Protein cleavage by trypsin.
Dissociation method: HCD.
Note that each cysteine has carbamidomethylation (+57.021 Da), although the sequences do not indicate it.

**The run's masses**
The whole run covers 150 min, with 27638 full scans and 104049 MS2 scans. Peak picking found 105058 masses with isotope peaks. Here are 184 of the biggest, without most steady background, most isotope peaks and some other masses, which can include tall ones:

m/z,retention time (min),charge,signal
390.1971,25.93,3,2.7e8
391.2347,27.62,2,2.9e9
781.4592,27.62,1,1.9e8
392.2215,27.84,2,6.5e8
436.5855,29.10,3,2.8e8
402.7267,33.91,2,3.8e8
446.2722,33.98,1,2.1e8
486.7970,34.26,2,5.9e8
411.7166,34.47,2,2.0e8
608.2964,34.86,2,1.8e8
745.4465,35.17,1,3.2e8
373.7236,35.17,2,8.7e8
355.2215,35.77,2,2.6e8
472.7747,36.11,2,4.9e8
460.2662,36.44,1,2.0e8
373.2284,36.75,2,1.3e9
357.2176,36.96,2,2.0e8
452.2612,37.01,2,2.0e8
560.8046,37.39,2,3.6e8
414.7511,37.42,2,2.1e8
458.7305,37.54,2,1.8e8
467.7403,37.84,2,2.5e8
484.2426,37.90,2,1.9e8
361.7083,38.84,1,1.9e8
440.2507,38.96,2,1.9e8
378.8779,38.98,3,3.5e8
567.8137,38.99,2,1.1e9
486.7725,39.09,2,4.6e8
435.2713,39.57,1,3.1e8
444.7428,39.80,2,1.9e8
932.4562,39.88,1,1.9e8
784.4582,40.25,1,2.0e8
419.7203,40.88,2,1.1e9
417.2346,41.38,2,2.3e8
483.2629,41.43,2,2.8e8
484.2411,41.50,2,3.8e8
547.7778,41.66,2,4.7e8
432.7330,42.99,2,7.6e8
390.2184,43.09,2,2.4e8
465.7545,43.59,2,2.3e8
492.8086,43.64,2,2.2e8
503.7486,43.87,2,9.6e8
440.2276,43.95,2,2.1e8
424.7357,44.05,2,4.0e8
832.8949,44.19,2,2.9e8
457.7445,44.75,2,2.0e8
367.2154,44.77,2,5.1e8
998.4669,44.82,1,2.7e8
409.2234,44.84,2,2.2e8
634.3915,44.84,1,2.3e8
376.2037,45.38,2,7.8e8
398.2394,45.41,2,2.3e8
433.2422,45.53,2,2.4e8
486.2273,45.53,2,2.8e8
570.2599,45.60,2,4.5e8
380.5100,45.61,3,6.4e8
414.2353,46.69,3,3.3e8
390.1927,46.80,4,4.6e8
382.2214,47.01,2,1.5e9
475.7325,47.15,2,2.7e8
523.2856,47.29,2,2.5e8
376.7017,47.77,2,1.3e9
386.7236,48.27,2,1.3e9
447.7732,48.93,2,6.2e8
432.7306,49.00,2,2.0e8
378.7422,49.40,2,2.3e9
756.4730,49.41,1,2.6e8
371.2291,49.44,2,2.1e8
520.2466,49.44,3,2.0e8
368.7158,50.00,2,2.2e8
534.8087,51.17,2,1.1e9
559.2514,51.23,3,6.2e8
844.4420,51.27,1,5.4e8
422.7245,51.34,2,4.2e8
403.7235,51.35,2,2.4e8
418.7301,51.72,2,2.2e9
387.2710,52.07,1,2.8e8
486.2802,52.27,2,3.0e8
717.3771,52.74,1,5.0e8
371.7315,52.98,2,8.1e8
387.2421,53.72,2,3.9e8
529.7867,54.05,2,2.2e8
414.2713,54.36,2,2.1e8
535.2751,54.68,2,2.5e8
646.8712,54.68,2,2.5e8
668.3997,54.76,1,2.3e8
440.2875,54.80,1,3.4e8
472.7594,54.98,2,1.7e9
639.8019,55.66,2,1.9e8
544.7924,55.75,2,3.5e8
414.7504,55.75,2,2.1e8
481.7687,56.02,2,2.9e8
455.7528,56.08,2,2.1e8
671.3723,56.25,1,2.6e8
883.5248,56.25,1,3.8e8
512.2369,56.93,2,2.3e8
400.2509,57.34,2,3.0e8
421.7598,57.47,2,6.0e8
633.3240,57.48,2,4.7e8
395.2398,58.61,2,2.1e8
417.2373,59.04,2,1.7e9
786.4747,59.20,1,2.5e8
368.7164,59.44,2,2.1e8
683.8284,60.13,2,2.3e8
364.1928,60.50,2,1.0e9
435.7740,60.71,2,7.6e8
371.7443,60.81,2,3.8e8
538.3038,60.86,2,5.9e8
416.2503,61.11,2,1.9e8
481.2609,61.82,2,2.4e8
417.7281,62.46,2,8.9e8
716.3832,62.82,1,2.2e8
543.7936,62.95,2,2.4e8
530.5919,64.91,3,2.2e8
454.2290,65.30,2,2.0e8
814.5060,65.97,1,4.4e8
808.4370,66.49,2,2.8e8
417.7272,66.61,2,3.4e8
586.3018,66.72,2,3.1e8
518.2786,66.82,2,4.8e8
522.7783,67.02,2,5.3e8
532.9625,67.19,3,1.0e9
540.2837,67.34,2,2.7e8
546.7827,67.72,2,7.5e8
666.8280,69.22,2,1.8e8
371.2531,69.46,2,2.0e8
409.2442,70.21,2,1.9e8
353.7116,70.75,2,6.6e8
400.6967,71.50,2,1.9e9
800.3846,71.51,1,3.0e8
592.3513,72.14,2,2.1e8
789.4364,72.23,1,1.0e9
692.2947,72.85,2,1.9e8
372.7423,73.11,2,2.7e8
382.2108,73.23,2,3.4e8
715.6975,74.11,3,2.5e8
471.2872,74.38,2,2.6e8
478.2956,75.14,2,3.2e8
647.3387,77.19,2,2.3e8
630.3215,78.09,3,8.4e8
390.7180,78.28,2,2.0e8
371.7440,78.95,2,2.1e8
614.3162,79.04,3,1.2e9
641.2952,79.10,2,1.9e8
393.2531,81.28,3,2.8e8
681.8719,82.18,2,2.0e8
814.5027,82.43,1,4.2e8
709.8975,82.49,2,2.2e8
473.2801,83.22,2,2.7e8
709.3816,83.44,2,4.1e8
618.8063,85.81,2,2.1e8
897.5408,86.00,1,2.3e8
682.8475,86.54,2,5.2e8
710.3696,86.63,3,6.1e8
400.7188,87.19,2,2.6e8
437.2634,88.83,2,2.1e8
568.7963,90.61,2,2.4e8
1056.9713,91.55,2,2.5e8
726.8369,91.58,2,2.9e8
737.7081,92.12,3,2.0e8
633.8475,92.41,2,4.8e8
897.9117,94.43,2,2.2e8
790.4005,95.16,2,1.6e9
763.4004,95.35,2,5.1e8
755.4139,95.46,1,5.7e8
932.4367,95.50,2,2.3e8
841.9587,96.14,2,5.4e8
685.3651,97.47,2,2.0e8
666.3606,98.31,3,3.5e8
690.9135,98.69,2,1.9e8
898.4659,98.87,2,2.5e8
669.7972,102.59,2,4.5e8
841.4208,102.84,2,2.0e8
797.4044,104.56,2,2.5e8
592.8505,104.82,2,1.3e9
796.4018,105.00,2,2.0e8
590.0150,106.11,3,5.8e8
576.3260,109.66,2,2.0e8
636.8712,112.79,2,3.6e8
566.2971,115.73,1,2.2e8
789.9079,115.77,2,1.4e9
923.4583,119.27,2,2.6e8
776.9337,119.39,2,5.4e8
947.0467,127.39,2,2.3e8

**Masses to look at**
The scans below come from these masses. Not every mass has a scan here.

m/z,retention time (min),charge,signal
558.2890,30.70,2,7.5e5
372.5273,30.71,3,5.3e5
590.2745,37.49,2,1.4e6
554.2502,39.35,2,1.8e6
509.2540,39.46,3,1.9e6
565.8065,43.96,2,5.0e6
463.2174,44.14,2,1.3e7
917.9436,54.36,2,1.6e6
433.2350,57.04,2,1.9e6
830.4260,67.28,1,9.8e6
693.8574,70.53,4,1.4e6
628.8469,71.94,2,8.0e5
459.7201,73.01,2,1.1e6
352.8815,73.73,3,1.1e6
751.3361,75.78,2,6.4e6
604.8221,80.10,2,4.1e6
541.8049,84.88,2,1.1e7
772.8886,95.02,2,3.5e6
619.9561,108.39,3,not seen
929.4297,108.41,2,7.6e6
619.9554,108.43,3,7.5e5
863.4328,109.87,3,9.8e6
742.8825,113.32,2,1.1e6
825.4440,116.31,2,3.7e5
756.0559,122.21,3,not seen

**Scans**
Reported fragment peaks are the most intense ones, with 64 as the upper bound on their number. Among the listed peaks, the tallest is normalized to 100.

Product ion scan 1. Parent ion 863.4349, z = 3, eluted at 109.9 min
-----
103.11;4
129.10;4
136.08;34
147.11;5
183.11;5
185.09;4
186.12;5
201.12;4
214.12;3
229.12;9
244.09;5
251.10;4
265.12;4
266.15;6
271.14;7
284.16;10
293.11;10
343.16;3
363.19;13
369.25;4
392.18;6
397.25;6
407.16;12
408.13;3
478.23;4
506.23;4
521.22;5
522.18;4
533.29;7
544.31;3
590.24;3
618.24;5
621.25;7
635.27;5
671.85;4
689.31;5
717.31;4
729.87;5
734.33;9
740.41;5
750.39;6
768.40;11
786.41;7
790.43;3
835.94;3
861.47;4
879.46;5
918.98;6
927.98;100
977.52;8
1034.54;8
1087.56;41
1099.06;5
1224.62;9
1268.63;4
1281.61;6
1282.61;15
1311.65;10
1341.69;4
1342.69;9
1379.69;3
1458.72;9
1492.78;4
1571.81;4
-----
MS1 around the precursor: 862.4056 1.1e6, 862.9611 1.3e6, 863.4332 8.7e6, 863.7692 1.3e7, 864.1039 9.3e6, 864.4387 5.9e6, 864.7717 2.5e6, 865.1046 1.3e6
Proposed sequence: LDYENVPSVIFSHPEAGSIGISEK 99%
Peaks accounted for:
927.98: y18(2+)
1087.56: y11
136.08: immonium Y
363.19: y3
407.16: int. YEN
1311.65: y13
293.11: int. YE
284.16: int. VPS
1458.72: y14
229.12: b2
1224.62: y12
734.33: b6
1034.54: y20(2+)
977.52: y19(2+)
533.29: y5
786.41: y15(2+)
397.25: int. PSVI
918.98: y18-18(2+)
392.18: b3
266.15: int. VPS-18
635.27: b5
729.87: y14(2+)
1099.06: y21(2+)
186.12: int. NV-28
147.11: y1
618.24: b5-17
521.22: b4
244.09: int. EN
879.46: y17(2+)
185.09: int. PS
861.47: y9
506.23: int. YENV
717.31: b6-17
129.10: y1-18
265.12: int. YE-28
1571.81: y15
201.12: a2
790.43: y8
343.16: int. ENV
214.12: int. NV
835.94: y16(2+)

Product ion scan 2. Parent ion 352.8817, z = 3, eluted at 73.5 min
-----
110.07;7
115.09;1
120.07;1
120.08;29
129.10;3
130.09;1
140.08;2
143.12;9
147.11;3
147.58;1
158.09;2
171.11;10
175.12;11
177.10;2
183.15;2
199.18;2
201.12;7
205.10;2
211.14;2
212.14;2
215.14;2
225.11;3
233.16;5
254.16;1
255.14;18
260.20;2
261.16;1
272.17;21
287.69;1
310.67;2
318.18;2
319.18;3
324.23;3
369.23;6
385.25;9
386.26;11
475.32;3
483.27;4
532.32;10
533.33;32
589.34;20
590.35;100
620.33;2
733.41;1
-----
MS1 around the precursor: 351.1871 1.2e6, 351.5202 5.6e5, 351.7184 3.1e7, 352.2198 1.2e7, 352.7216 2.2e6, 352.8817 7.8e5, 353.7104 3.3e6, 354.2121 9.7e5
Proposed sequence: PLLLHNPPR 99%
Peaks accounted for:
272.17: y2
255.14: y2-17
175.12: y1
110.07: immonium H
369.23: y3
483.27: y4
324.23: b3
211.14: b2
183.15: a2
310.67: y5(2+)
620.33: y5
158.09: y1-17
733.41: y6
254.16: y2-18
287.69: b5(2+)

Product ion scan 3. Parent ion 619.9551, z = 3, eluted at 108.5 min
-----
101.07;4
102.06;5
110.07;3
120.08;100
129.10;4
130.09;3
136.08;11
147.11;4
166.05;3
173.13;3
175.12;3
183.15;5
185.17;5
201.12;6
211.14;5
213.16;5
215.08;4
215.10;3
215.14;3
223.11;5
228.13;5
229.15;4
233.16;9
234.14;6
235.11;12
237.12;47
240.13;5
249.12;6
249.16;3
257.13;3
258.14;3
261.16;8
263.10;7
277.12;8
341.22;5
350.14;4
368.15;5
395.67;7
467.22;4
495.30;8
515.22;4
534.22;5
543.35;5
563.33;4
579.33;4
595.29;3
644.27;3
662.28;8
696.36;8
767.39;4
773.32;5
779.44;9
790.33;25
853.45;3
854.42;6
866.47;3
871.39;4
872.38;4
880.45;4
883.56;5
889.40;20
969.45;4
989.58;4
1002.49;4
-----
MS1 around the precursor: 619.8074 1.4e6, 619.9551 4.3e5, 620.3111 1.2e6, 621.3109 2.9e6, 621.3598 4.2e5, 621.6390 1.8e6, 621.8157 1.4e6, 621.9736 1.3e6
Proposed sequence: DFLNNGEVDSASDFISK 99%
Peaks accounted for:
120.08: immonium F
790.33: b7
889.40: b8
235.11: a2
233.16: int. FL-28
261.16: int. FL
263.10: b2
854.42: y8
201.12: int. IS
234.14: y2
102.06: immonium E
228.13: int. LN
767.39: y7
872.38: b8-17
147.11: y1
969.45: y9
129.10: y1-18
871.39: b8-18
644.27: b6-17
130.09: y1-17
215.10: int. VD
173.13: int. IS-28

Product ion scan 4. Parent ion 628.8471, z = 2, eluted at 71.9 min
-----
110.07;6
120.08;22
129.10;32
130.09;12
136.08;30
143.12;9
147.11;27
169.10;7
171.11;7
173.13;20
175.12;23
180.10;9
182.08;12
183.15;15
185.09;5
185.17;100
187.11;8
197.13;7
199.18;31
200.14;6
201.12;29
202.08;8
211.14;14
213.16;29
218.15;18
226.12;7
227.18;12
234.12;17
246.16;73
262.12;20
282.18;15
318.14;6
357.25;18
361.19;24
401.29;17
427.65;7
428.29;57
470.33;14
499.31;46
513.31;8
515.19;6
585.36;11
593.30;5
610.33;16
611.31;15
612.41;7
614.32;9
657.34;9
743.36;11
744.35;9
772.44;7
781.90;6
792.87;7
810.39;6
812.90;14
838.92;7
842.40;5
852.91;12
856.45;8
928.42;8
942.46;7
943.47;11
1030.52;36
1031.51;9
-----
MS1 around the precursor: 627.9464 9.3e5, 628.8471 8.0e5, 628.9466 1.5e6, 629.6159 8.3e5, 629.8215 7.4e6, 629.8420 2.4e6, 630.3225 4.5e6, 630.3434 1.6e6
Proposed sequence: ILSSLEDPQVR 99%
Peaks accounted for:
499.31: y4
1030.52: y9
199.18: a2
175.12: y1
227.18: b2
743.36: y6
943.47: y8
614.32: y5
856.45: y7

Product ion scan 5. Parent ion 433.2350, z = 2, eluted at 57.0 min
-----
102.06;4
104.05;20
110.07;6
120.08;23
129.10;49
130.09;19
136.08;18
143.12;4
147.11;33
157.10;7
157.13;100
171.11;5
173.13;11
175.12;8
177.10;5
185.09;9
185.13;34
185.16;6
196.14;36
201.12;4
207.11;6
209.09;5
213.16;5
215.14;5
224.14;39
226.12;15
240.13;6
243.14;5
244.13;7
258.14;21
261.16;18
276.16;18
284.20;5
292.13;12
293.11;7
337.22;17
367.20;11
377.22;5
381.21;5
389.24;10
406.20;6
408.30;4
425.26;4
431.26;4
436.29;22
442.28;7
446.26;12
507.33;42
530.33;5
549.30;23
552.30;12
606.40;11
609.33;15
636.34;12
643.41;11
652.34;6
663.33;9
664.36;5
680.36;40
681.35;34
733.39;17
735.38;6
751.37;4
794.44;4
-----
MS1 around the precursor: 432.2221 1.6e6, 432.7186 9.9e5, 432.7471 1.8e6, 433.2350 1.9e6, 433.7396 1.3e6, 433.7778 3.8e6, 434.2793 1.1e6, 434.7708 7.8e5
Proposed sequence: ALEYLEK 99%
Peaks accounted for:
157.13: a2
129.10: y1-18
681.35: y5
185.13: b2
147.11: y1
258.14: y2-18
130.09: y1-17
276.16: y2
136.08: immonium Y
552.30: y4
389.24: y3
663.33: y5-18
406.20: int. LEY
102.06: immonium E

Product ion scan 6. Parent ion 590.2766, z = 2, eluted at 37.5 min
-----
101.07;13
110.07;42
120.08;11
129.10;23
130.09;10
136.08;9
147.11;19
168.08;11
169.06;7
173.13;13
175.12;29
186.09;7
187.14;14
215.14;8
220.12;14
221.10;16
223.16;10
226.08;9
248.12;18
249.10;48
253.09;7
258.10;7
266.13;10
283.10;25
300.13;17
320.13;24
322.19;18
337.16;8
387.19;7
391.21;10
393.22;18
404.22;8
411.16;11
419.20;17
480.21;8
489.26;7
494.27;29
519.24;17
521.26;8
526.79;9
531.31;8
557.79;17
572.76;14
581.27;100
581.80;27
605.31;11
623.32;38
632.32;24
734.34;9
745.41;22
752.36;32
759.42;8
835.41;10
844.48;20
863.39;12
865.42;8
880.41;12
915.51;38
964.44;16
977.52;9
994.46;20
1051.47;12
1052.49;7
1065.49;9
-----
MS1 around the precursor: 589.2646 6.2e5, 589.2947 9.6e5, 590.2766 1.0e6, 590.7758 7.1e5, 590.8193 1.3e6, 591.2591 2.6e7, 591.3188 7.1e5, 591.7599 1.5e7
Proposed sequence: QGNQEETAFR 99%
Peaks accounted for:
581.27: precursor-18(2+)
623.32: y5
752.36: y6
175.12: y1
494.27: y4
283.10: b3-17
994.46: y8
322.19: y2
393.22: y3
300.13: b3
101.07: a1
1051.47: y9
863.39: y7-17
880.41: y7
120.08: immonium F
605.31: y5-18
411.16: b4-17
168.08: b2-18
734.34: y6-18
169.06: b2-17
186.09: b2

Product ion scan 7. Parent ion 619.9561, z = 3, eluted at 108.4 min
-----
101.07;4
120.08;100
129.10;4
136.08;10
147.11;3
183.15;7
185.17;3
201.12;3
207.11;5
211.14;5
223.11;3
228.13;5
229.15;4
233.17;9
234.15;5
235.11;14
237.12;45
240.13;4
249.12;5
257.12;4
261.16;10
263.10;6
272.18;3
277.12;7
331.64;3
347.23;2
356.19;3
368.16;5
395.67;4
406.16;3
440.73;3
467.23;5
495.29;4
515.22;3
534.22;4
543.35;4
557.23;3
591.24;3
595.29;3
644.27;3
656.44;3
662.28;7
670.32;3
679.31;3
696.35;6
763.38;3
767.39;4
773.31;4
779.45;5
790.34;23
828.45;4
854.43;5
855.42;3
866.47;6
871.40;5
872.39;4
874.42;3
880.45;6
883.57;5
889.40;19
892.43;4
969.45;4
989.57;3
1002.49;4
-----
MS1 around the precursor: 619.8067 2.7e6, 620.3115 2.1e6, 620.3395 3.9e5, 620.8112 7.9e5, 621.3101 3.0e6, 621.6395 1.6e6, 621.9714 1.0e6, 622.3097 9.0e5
The same precursor as scan 3 and at about the same time. The peaks in common include scan 3's b2, b7, b8, y1, y2, y7, y8 and y9.
Proposed sequence: DFLNNGEVDSASDFISK 99%
Peaks accounted for:
120.08: immonium F
790.34: b7
889.40: b8
235.11: a2
261.16: int. FL
233.17: int. FL-28
263.10: b2
696.35: y6
871.40: b8-18
228.13: int. LN
854.43: y8
234.15: y2
872.39: b8-17
773.31: b7-17
969.45: y9
767.39: y7
129.10: y1-18
147.11: y1
201.12: int. IS
644.27: b6-17
347.23: y3

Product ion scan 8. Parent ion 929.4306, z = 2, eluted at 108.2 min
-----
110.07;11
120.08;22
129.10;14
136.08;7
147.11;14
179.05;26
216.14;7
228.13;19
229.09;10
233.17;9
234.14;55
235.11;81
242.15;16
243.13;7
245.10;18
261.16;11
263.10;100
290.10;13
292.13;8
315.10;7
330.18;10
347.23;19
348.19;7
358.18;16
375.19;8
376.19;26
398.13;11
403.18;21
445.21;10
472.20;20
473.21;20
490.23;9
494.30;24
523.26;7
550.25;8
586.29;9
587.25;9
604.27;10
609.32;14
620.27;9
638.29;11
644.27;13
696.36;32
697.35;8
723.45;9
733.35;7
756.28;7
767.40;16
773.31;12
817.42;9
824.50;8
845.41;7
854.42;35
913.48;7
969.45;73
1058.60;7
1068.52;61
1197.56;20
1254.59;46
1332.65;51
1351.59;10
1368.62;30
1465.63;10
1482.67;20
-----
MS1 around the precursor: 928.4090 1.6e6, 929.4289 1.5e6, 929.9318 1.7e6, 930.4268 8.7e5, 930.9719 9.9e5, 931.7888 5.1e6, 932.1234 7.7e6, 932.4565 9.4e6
Same neutral mass as scan 7, at another charge and at about the same time. The peaks in common include that scan's b2, y1, y2, y3, y6, y7, y8 and y9.
Proposed sequence: DFLNNGEVDSASDFISK 99%
Peaks accounted for:
263.10: b2
235.11: a2
969.45: y9
1068.52: y10
234.14: y2
1254.59: y12
854.42: y8
696.36: y6
1368.62: y13
376.19: b3
494.30: y4
120.08: immonium F
473.21: b4-17
1197.56: y11
1482.67: y14
228.13: int. LN
347.23: y3
245.10: b2-18
358.18: b3-18
767.40: y7
147.11: y1
129.10: y1-18
609.32: y5
644.27: b6-17
773.31: b7-17
261.16: int. FL
1465.63: y14-17
1351.59: y13-17
604.27: b5
229.09: int. NN
490.23: b4
233.17: int. FL-28
587.25: b5-17
348.19: a3
216.14: y2-18

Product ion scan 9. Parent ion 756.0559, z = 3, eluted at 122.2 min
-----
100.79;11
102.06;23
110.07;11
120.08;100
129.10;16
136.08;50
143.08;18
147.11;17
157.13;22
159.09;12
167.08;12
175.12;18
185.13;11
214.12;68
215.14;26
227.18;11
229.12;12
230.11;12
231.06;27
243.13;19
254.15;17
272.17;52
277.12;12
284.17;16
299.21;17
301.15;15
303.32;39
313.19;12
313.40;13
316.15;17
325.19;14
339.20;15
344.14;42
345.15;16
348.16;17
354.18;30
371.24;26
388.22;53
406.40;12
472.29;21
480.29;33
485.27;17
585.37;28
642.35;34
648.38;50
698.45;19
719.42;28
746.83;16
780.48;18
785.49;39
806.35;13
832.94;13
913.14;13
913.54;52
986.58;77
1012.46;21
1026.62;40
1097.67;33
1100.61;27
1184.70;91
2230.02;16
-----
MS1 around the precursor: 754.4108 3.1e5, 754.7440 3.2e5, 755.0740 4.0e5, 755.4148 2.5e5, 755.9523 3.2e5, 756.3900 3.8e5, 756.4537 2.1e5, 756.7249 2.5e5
Proposed sequence: DDLFEAFGGTLNPGLAPAPVHK 90%
Peaks accounted for:
120.08: immonium F
986.58: y10
648.38: y6
344.14: b3
480.29: y4
719.42: y7
231.06: b2
102.06: immonium E
147.11: y1
316.15: a3
348.16: int. FEA
129.10: y1-18
284.17: y2
339.20: int. PGLA
325.19: int. LNP
110.07: immonium H

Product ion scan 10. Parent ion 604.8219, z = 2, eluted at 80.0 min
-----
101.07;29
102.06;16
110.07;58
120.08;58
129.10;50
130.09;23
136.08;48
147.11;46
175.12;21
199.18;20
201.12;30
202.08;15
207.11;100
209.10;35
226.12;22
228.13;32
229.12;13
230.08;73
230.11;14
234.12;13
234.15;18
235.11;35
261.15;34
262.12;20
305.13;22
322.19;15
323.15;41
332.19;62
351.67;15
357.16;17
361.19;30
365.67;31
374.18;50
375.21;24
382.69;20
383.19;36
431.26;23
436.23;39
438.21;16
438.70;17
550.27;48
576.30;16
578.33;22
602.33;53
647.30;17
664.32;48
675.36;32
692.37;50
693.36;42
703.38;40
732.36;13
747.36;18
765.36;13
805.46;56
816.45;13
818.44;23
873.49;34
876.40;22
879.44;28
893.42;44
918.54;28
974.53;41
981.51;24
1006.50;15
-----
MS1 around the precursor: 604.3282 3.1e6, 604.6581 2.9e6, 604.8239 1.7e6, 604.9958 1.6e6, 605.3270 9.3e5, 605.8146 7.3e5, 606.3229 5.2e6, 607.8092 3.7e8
Proposed sequence: SFTGLTPQMVK 99%
Peaks accounted for:
207.11: a2
120.08: immonium F
602.33: y5
129.10: y1-18
147.11: y1
974.53: y9
703.38: y6
235.11: b2
873.49: y8
101.07: immonium Q
130.09: y1-17
357.16: int. PQM

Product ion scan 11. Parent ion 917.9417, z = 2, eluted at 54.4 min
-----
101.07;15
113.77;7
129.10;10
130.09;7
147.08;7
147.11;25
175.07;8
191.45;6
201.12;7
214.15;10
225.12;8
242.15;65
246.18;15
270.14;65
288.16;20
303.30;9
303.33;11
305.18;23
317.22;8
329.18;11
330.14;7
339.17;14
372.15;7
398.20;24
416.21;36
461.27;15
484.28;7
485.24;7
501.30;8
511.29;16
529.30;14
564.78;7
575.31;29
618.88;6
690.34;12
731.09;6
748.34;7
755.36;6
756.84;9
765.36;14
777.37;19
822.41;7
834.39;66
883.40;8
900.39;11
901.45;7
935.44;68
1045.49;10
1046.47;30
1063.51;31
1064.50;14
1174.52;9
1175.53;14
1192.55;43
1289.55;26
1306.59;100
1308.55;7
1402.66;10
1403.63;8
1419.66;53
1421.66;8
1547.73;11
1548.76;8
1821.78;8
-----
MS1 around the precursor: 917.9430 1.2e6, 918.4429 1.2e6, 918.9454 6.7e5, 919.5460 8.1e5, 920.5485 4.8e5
Proposed sequence: SSIQLNEQTGSDNGSAVK 99%
Peaks accounted for:
1306.59: y13
935.44: y10
834.39: y9
242.15: int. IQ
270.14: b3-18
1419.66: y14
1192.55: y12
416.21: b4
1063.51: y11
1046.47: y11-17
575.31: y6
1289.55: y13-17
147.11: y1
398.20: b4-18
288.16: b3
777.37: y8
511.29: b5-18
461.27: y5
246.18: y2
101.07: immonium Q
765.36: y15-18(2+)
529.30: b5
1175.53: y12-17
690.34: y7
1547.73: y15
214.15: int. IQ-28
1402.66: y14-17
1045.49: y11-18
129.10: y1-18
1174.52: y12-18
175.07: b2
317.22: y3
501.30: a5
372.15: int. NEQ
130.09: y1-17
201.12: int. SI
147.08: a2
755.36: b7-17

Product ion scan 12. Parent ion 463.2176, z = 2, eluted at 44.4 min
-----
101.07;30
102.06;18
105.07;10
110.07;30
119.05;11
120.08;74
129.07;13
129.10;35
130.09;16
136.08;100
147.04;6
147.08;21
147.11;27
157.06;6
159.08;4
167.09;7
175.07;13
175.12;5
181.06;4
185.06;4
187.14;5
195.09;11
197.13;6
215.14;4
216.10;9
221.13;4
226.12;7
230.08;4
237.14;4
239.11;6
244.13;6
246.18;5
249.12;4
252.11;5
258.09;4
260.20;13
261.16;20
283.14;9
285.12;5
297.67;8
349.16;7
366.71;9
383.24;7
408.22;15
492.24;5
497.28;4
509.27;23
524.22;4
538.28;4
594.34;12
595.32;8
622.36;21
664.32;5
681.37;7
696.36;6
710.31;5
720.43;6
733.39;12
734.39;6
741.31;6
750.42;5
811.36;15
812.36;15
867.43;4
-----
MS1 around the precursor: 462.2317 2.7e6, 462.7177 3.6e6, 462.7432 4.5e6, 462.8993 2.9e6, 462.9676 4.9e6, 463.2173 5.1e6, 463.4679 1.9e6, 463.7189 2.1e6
Proposed sequence: DNTGYDLK 85%
Peaks accounted for:
136.08: immonium Y
129.10: y1-18
147.11: y1
130.09: y1-17
260.20: y2
696.36: y6
230.08: b2

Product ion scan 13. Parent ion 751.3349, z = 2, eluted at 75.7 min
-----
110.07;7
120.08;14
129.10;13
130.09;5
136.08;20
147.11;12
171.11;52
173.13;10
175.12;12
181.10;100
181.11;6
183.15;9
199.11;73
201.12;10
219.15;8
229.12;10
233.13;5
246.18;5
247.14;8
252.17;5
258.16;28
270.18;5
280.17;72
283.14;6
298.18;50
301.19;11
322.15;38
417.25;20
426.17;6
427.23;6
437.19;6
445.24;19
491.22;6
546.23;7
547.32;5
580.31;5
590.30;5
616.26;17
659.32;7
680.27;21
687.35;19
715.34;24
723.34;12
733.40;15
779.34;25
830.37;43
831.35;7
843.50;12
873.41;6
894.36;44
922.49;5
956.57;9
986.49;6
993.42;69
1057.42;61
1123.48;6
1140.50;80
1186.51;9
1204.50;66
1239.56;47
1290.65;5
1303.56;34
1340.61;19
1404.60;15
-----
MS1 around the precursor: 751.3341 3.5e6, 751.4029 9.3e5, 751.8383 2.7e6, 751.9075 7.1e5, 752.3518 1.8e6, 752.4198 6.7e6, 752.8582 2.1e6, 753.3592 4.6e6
Proposed sequence: PTVFYDVNEDM(+15.99)R 99%
Peaks accounted for:
181.10: b2-18
1140.50: y9-64
199.11: b2
280.17: b3-18
993.42: y8-64
1204.50: y9
1057.42: y8
171.11: a2
298.18: b3
1239.56: y10-64
894.36: y7
830.37: y7-64
322.15: y2
1303.56: y10
258.16: y2-64
779.34: y6
715.34: y6-64
680.27: y5
136.08: immonium Y
417.25: a4
1340.61: y11-64
445.24: b4
616.26: y5-64
1404.60: y11
120.08: immonium F
175.12: y1
723.34: b6
201.12: int. TV
173.13: int. TV-28
247.14: int. VF
219.15: int. VF-28
426.17: int. FYD
437.19: y3
427.23: b4-18
590.30: b5-18
270.18: a3

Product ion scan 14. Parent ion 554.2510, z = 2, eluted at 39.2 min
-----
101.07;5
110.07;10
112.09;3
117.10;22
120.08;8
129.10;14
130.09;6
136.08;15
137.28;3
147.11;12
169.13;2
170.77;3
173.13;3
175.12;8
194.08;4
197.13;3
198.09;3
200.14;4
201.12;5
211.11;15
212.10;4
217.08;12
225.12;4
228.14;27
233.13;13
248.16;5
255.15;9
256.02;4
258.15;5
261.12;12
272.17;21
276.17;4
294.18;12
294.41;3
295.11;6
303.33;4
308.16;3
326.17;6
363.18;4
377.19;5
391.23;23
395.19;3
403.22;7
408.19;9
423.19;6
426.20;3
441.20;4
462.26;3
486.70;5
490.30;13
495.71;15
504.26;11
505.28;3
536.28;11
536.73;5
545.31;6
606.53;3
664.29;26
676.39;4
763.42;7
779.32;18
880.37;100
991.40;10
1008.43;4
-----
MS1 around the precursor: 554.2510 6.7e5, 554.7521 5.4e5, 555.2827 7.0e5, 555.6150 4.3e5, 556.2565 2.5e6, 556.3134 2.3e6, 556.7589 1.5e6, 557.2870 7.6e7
Proposed sequence: VQTDCTMPR 99%
Peaks accounted for:
880.37: y7
228.14: b2
664.29: y5
272.17: y2
779.32: y6
495.71: y8-18(2+)
211.11: b2-17
217.08: int. TD
504.26: y4
991.40: y8-17
255.15: y2-17
175.12: y1
403.22: y3
101.07: immonium Q
1008.43: y8
200.14: a2
426.20: b4-18
112.09: immonium R-17

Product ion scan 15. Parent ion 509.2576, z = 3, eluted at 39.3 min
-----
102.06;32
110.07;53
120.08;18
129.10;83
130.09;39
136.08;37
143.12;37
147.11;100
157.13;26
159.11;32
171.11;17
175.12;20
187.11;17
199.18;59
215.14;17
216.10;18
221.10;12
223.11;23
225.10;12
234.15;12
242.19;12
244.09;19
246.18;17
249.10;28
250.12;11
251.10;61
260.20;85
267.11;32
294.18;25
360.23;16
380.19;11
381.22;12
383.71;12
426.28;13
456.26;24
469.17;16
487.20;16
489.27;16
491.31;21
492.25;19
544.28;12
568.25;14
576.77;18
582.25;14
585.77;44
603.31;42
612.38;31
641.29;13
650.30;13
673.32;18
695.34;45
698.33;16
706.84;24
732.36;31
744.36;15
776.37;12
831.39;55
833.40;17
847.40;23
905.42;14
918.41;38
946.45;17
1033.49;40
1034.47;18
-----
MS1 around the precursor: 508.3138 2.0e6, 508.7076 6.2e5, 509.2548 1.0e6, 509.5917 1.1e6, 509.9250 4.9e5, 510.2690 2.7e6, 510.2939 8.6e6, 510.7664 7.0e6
Proposed sequence: IIEHSDVENENVK 99%
Peaks accounted for:
147.11: y1
129.10: y1-18
199.18: a2
110.07: immonium H
695.34: b6
585.77: y10(2+)
603.31: y5
1033.49: y9
130.09: y1-17
102.06: immonium E
732.36: y6
706.84: y12(2+)
576.77: y10-18(2+)
246.18: y2
946.45: y8
469.17: int. EHSD
360.23: y3
489.27: y4
698.33: y12-17(2+)
650.30: y11(2+)
641.29: y11-18(2+)
380.19: int. IEH
Further peaks fit a co-eluting peptide: VSSAEYYAK (2+), giving b2 187.11, y3 381.22, y4 544.28, y5 673.32, y6 744.36, y7 831.39

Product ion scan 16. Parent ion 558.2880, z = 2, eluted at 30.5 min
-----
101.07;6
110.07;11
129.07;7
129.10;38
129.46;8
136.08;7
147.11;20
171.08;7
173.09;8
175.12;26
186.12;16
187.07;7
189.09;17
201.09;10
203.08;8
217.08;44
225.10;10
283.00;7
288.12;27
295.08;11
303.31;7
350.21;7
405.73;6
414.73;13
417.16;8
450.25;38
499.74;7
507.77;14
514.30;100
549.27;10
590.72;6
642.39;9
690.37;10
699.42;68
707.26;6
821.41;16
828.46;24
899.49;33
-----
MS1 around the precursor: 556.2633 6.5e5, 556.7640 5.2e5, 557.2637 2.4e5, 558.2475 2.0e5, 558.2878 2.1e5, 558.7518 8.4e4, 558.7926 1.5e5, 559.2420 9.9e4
Proposed sequence: TDAEGKPLER 99%
Peaks accounted for:
514.30: y4
699.42: y6
217.08: b2
450.25: y8(2+)
899.49: y8
288.12: b3
175.12: y1
828.46: y7
189.09: a2
186.12: int. GK
507.77: y9(2+)
414.73: y7(2+)
201.09: int. AE
642.39: y5
173.09: int. AE-28
417.16: b4
350.21: y6(2+)
187.07: int. DA
405.73: y7-18(2+)

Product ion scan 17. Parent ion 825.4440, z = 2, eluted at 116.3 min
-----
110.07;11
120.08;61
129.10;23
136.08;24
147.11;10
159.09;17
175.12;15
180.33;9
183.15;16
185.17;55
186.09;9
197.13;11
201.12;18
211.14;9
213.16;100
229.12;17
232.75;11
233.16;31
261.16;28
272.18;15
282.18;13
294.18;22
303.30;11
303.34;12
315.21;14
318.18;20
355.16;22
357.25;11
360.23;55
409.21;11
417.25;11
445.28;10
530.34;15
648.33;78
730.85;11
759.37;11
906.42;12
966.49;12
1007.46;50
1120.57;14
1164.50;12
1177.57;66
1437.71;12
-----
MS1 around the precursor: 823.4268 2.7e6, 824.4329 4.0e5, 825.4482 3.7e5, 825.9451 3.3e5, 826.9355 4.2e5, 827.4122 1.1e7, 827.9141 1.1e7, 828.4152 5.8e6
Proposed sequence: VIFLGLTEEPAADFK 99%
Peaks accounted for:
213.16: b2
648.33: y6
1177.57: y11
120.08: immonium F
360.23: b3
185.17: a2
1007.46: y9
233.16: int. IF-28
261.16: int. IF
129.10: y1-18
355.16: int. PAAD
294.18: y2
318.18: int. FLG
1437.71: y13
906.42: y8
409.21: y3
759.37: y7-18
147.11: y1

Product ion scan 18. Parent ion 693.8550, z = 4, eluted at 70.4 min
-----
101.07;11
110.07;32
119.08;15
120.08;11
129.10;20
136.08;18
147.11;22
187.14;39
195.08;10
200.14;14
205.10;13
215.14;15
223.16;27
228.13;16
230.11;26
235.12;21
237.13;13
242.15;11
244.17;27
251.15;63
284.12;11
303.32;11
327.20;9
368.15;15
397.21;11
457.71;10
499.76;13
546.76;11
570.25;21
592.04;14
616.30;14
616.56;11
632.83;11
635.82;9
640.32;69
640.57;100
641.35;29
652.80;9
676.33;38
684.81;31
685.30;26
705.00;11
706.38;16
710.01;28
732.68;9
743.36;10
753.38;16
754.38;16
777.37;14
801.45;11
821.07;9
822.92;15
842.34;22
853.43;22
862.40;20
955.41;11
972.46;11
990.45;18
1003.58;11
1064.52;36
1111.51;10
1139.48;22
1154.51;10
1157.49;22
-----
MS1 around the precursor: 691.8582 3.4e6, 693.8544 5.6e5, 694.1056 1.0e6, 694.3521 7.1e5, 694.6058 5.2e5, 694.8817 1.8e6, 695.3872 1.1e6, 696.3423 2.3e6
Proposed sequence: TLPPHVPSLTNRPVDSFHESDTTPK 90%
Peaks accounted for:
640.57: y23(4+) 13C
640.32: y23(4+)
187.14: a2
1064.52: y19(2+)
110.07: immonium H
710.01: y19(3+)
244.17: y2
147.11: y1
129.10: y1-18
215.14: b2
777.37: y7
120.08: immonium F
457.71: y8(2+)
327.20: y3-18
821.07: y22(3+)

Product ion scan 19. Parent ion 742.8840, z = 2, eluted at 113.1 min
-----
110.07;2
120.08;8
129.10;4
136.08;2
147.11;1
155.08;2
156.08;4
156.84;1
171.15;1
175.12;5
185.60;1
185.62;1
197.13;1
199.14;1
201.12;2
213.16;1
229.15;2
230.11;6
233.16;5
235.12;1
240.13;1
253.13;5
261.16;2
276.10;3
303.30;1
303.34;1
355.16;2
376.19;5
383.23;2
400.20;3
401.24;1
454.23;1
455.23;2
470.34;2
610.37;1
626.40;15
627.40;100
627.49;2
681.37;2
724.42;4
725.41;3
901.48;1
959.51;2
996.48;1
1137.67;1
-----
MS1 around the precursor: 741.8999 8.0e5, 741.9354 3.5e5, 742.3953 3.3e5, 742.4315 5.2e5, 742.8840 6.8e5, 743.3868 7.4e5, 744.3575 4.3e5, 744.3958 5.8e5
Proposed sequence: FLDISNNPAIFPH 95%
Peaks accounted for:
120.08: immonium F
233.16: a2
376.19: b3
253.13: y2
156.08: y1
400.20: y3
261.16: b2
681.37: y6
455.23: y8(2+)
110.07: immonium H
235.12: y2-18
996.48: y9

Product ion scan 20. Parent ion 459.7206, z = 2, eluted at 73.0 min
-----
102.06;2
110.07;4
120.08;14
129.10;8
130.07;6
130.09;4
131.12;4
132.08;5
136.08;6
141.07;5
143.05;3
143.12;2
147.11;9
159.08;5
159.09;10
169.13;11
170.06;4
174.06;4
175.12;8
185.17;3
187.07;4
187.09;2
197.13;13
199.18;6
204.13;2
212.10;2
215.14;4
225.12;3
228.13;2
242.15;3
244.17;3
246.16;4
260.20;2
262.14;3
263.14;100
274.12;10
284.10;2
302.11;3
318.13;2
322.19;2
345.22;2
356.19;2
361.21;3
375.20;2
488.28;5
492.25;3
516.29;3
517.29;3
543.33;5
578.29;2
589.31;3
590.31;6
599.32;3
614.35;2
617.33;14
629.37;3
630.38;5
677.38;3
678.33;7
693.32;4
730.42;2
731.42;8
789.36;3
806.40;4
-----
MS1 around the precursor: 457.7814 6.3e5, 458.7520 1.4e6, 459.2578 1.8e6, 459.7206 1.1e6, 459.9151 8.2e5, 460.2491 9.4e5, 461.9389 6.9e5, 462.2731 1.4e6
Proposed sequence: DWELEAR 99%
Peaks accounted for:
617.33: y5
159.09: immonium W
274.12: a2
175.12: y1
488.28: y4
246.16: y2
302.11: b2
599.32: y5-18
284.10: b2-18
375.20: y3
102.06: immonium E

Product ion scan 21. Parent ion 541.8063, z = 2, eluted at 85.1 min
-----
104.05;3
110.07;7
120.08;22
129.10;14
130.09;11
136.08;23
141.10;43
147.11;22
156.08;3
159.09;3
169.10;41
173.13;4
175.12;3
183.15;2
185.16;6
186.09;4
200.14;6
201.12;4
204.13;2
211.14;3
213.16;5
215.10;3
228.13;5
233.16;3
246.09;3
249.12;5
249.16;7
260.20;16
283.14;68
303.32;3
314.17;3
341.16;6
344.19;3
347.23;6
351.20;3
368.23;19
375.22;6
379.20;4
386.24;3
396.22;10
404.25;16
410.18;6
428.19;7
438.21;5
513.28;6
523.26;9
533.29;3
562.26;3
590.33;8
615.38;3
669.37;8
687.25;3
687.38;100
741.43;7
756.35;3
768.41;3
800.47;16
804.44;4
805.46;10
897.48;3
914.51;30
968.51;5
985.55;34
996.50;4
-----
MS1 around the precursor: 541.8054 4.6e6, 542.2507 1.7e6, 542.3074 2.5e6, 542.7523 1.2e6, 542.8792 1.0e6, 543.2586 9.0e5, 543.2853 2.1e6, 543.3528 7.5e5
Proposed sequence: PANLPWGSLK 99%
Peaks accounted for:
687.38: y6
283.14: b3
141.10: a2
169.10: b2
985.55: y9
914.51: y8
147.11: y1
368.23: a4
260.20: y2
800.47: y7
404.25: y4
129.10: y1-18
130.09: y1-17
396.22: b4
590.33: y5
669.37: y6-18
428.19: int. PWGS
341.16: int. PWG
347.23: y3
200.14: int. NL-28
968.51: y9-17
228.13: int. NL
379.20: b4-17
201.12: int. SL
173.13: int. SL-28
186.09: int. AN
211.14: int. LP
897.48: y8-17
533.29: precursor-17(2+)
386.24: y4-18
159.09: immonium W
344.19: y6(2+)
183.15: int. LP-28

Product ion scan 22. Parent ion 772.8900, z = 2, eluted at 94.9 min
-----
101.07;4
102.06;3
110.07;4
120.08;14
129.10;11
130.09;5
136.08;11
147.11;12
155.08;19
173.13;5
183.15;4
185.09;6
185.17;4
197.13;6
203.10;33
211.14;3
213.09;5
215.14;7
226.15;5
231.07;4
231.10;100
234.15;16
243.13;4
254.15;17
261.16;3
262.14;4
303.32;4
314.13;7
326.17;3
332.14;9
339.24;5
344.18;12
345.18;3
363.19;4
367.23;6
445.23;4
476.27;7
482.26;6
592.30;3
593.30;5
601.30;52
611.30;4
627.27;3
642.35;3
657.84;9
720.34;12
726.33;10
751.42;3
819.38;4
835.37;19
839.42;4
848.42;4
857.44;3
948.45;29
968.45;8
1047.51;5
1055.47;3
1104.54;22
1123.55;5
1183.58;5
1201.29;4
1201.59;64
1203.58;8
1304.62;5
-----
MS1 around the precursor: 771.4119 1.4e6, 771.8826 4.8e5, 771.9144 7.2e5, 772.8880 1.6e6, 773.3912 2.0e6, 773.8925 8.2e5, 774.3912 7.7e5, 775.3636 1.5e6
Proposed sequence: TELPGVLDEDLESK 99%
Peaks accounted for:
231.10: b2
1201.59: y11
601.30: y11(2+)
203.10: a2
948.45: y8
1104.54: y10
835.37: y7
155.08: int. PG
254.15: int. PGV
234.15: y2
720.34: y6
344.18: b3
147.11: y1
129.10: y1-18
657.84: y12(2+)
476.27: y4
215.14: int. EL-28
482.26: int. PGVLD
367.23: int. LPGV
130.09: y1-17
1183.58: y11-18
1047.51: y9
213.09: b2-18
183.15: int. LP-28
363.19: y3
611.30: int. PGVLDE
243.13: int. EL
102.06: immonium E
592.30: y11-18(2+)
211.14: int. LP
326.17: b3-18
345.18: y3-18

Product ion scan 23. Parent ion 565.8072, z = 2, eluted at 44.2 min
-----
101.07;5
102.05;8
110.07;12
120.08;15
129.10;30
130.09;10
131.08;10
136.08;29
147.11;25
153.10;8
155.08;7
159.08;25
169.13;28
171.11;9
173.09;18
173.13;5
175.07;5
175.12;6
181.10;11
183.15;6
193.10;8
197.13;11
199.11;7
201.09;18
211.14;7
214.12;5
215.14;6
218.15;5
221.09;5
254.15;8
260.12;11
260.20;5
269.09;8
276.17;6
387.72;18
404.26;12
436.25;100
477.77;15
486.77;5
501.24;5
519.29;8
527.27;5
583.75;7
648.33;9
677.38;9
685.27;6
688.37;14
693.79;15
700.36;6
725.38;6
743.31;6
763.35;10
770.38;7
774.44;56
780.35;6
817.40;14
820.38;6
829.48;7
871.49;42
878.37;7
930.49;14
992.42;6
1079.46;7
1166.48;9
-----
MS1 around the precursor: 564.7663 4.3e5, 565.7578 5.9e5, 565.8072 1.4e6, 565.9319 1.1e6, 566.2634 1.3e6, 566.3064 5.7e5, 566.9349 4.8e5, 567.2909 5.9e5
Proposed sequence: SATPPSSITAAK 99%
Peaks accounted for:
436.25: y9(2+)
774.44: y8
871.49: y9
129.10: y1-18
159.08: b2
147.11: y1
173.09: int. AT
387.72: y8(2+)
477.77: y10-18(2+)
181.10: int. TP-18
260.12: b3
197.13: int. IT-18
131.08: a2
130.09: y1-17
171.11: int. TP-28
677.38: y7
199.11: int. TP
155.08: int. AT-18
215.14: int. IT
175.07: int. SS
218.15: y2
486.77: y10(2+)

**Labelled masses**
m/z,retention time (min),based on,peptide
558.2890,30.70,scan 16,TDAEGKPLER
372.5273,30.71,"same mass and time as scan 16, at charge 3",TDAEGKPLER
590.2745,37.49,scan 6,QGNQEETAFR
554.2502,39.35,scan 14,VQTDCTMPR
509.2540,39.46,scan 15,IIEHSDVENENVK
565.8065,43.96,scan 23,SATPPSSITAAK
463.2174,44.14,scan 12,DNTGYDLK
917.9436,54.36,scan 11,SSIQLNEQTGSDNGSAVK
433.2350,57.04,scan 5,ALEYLEK
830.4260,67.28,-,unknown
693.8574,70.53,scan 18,TLPPHVPSLTNRPVDSFHESDTTPK
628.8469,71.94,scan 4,ILSSLEDPQVR
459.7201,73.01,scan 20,DWELEAR
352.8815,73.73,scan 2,PLLLHNPPR
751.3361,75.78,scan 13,PTVFYDVNEDM(+15.99)R
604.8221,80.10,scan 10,SFTGLTPQMVK
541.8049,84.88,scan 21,PANLPWGSLK
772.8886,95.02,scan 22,TELPGVLDEDLESK
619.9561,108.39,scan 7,DFLNNGEVDSASDFISK
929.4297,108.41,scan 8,DFLNNGEVDSASDFISK
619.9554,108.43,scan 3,DFLNNGEVDSASDFISK
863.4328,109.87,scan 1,LDYENVPSVIFSHPEAGSIGISEK
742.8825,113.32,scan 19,FLDISNNPAIFPH
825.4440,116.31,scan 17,VIFLGLTEEPAADFK
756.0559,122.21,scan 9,DDLFEAFGGTLNPGLAPAPVHK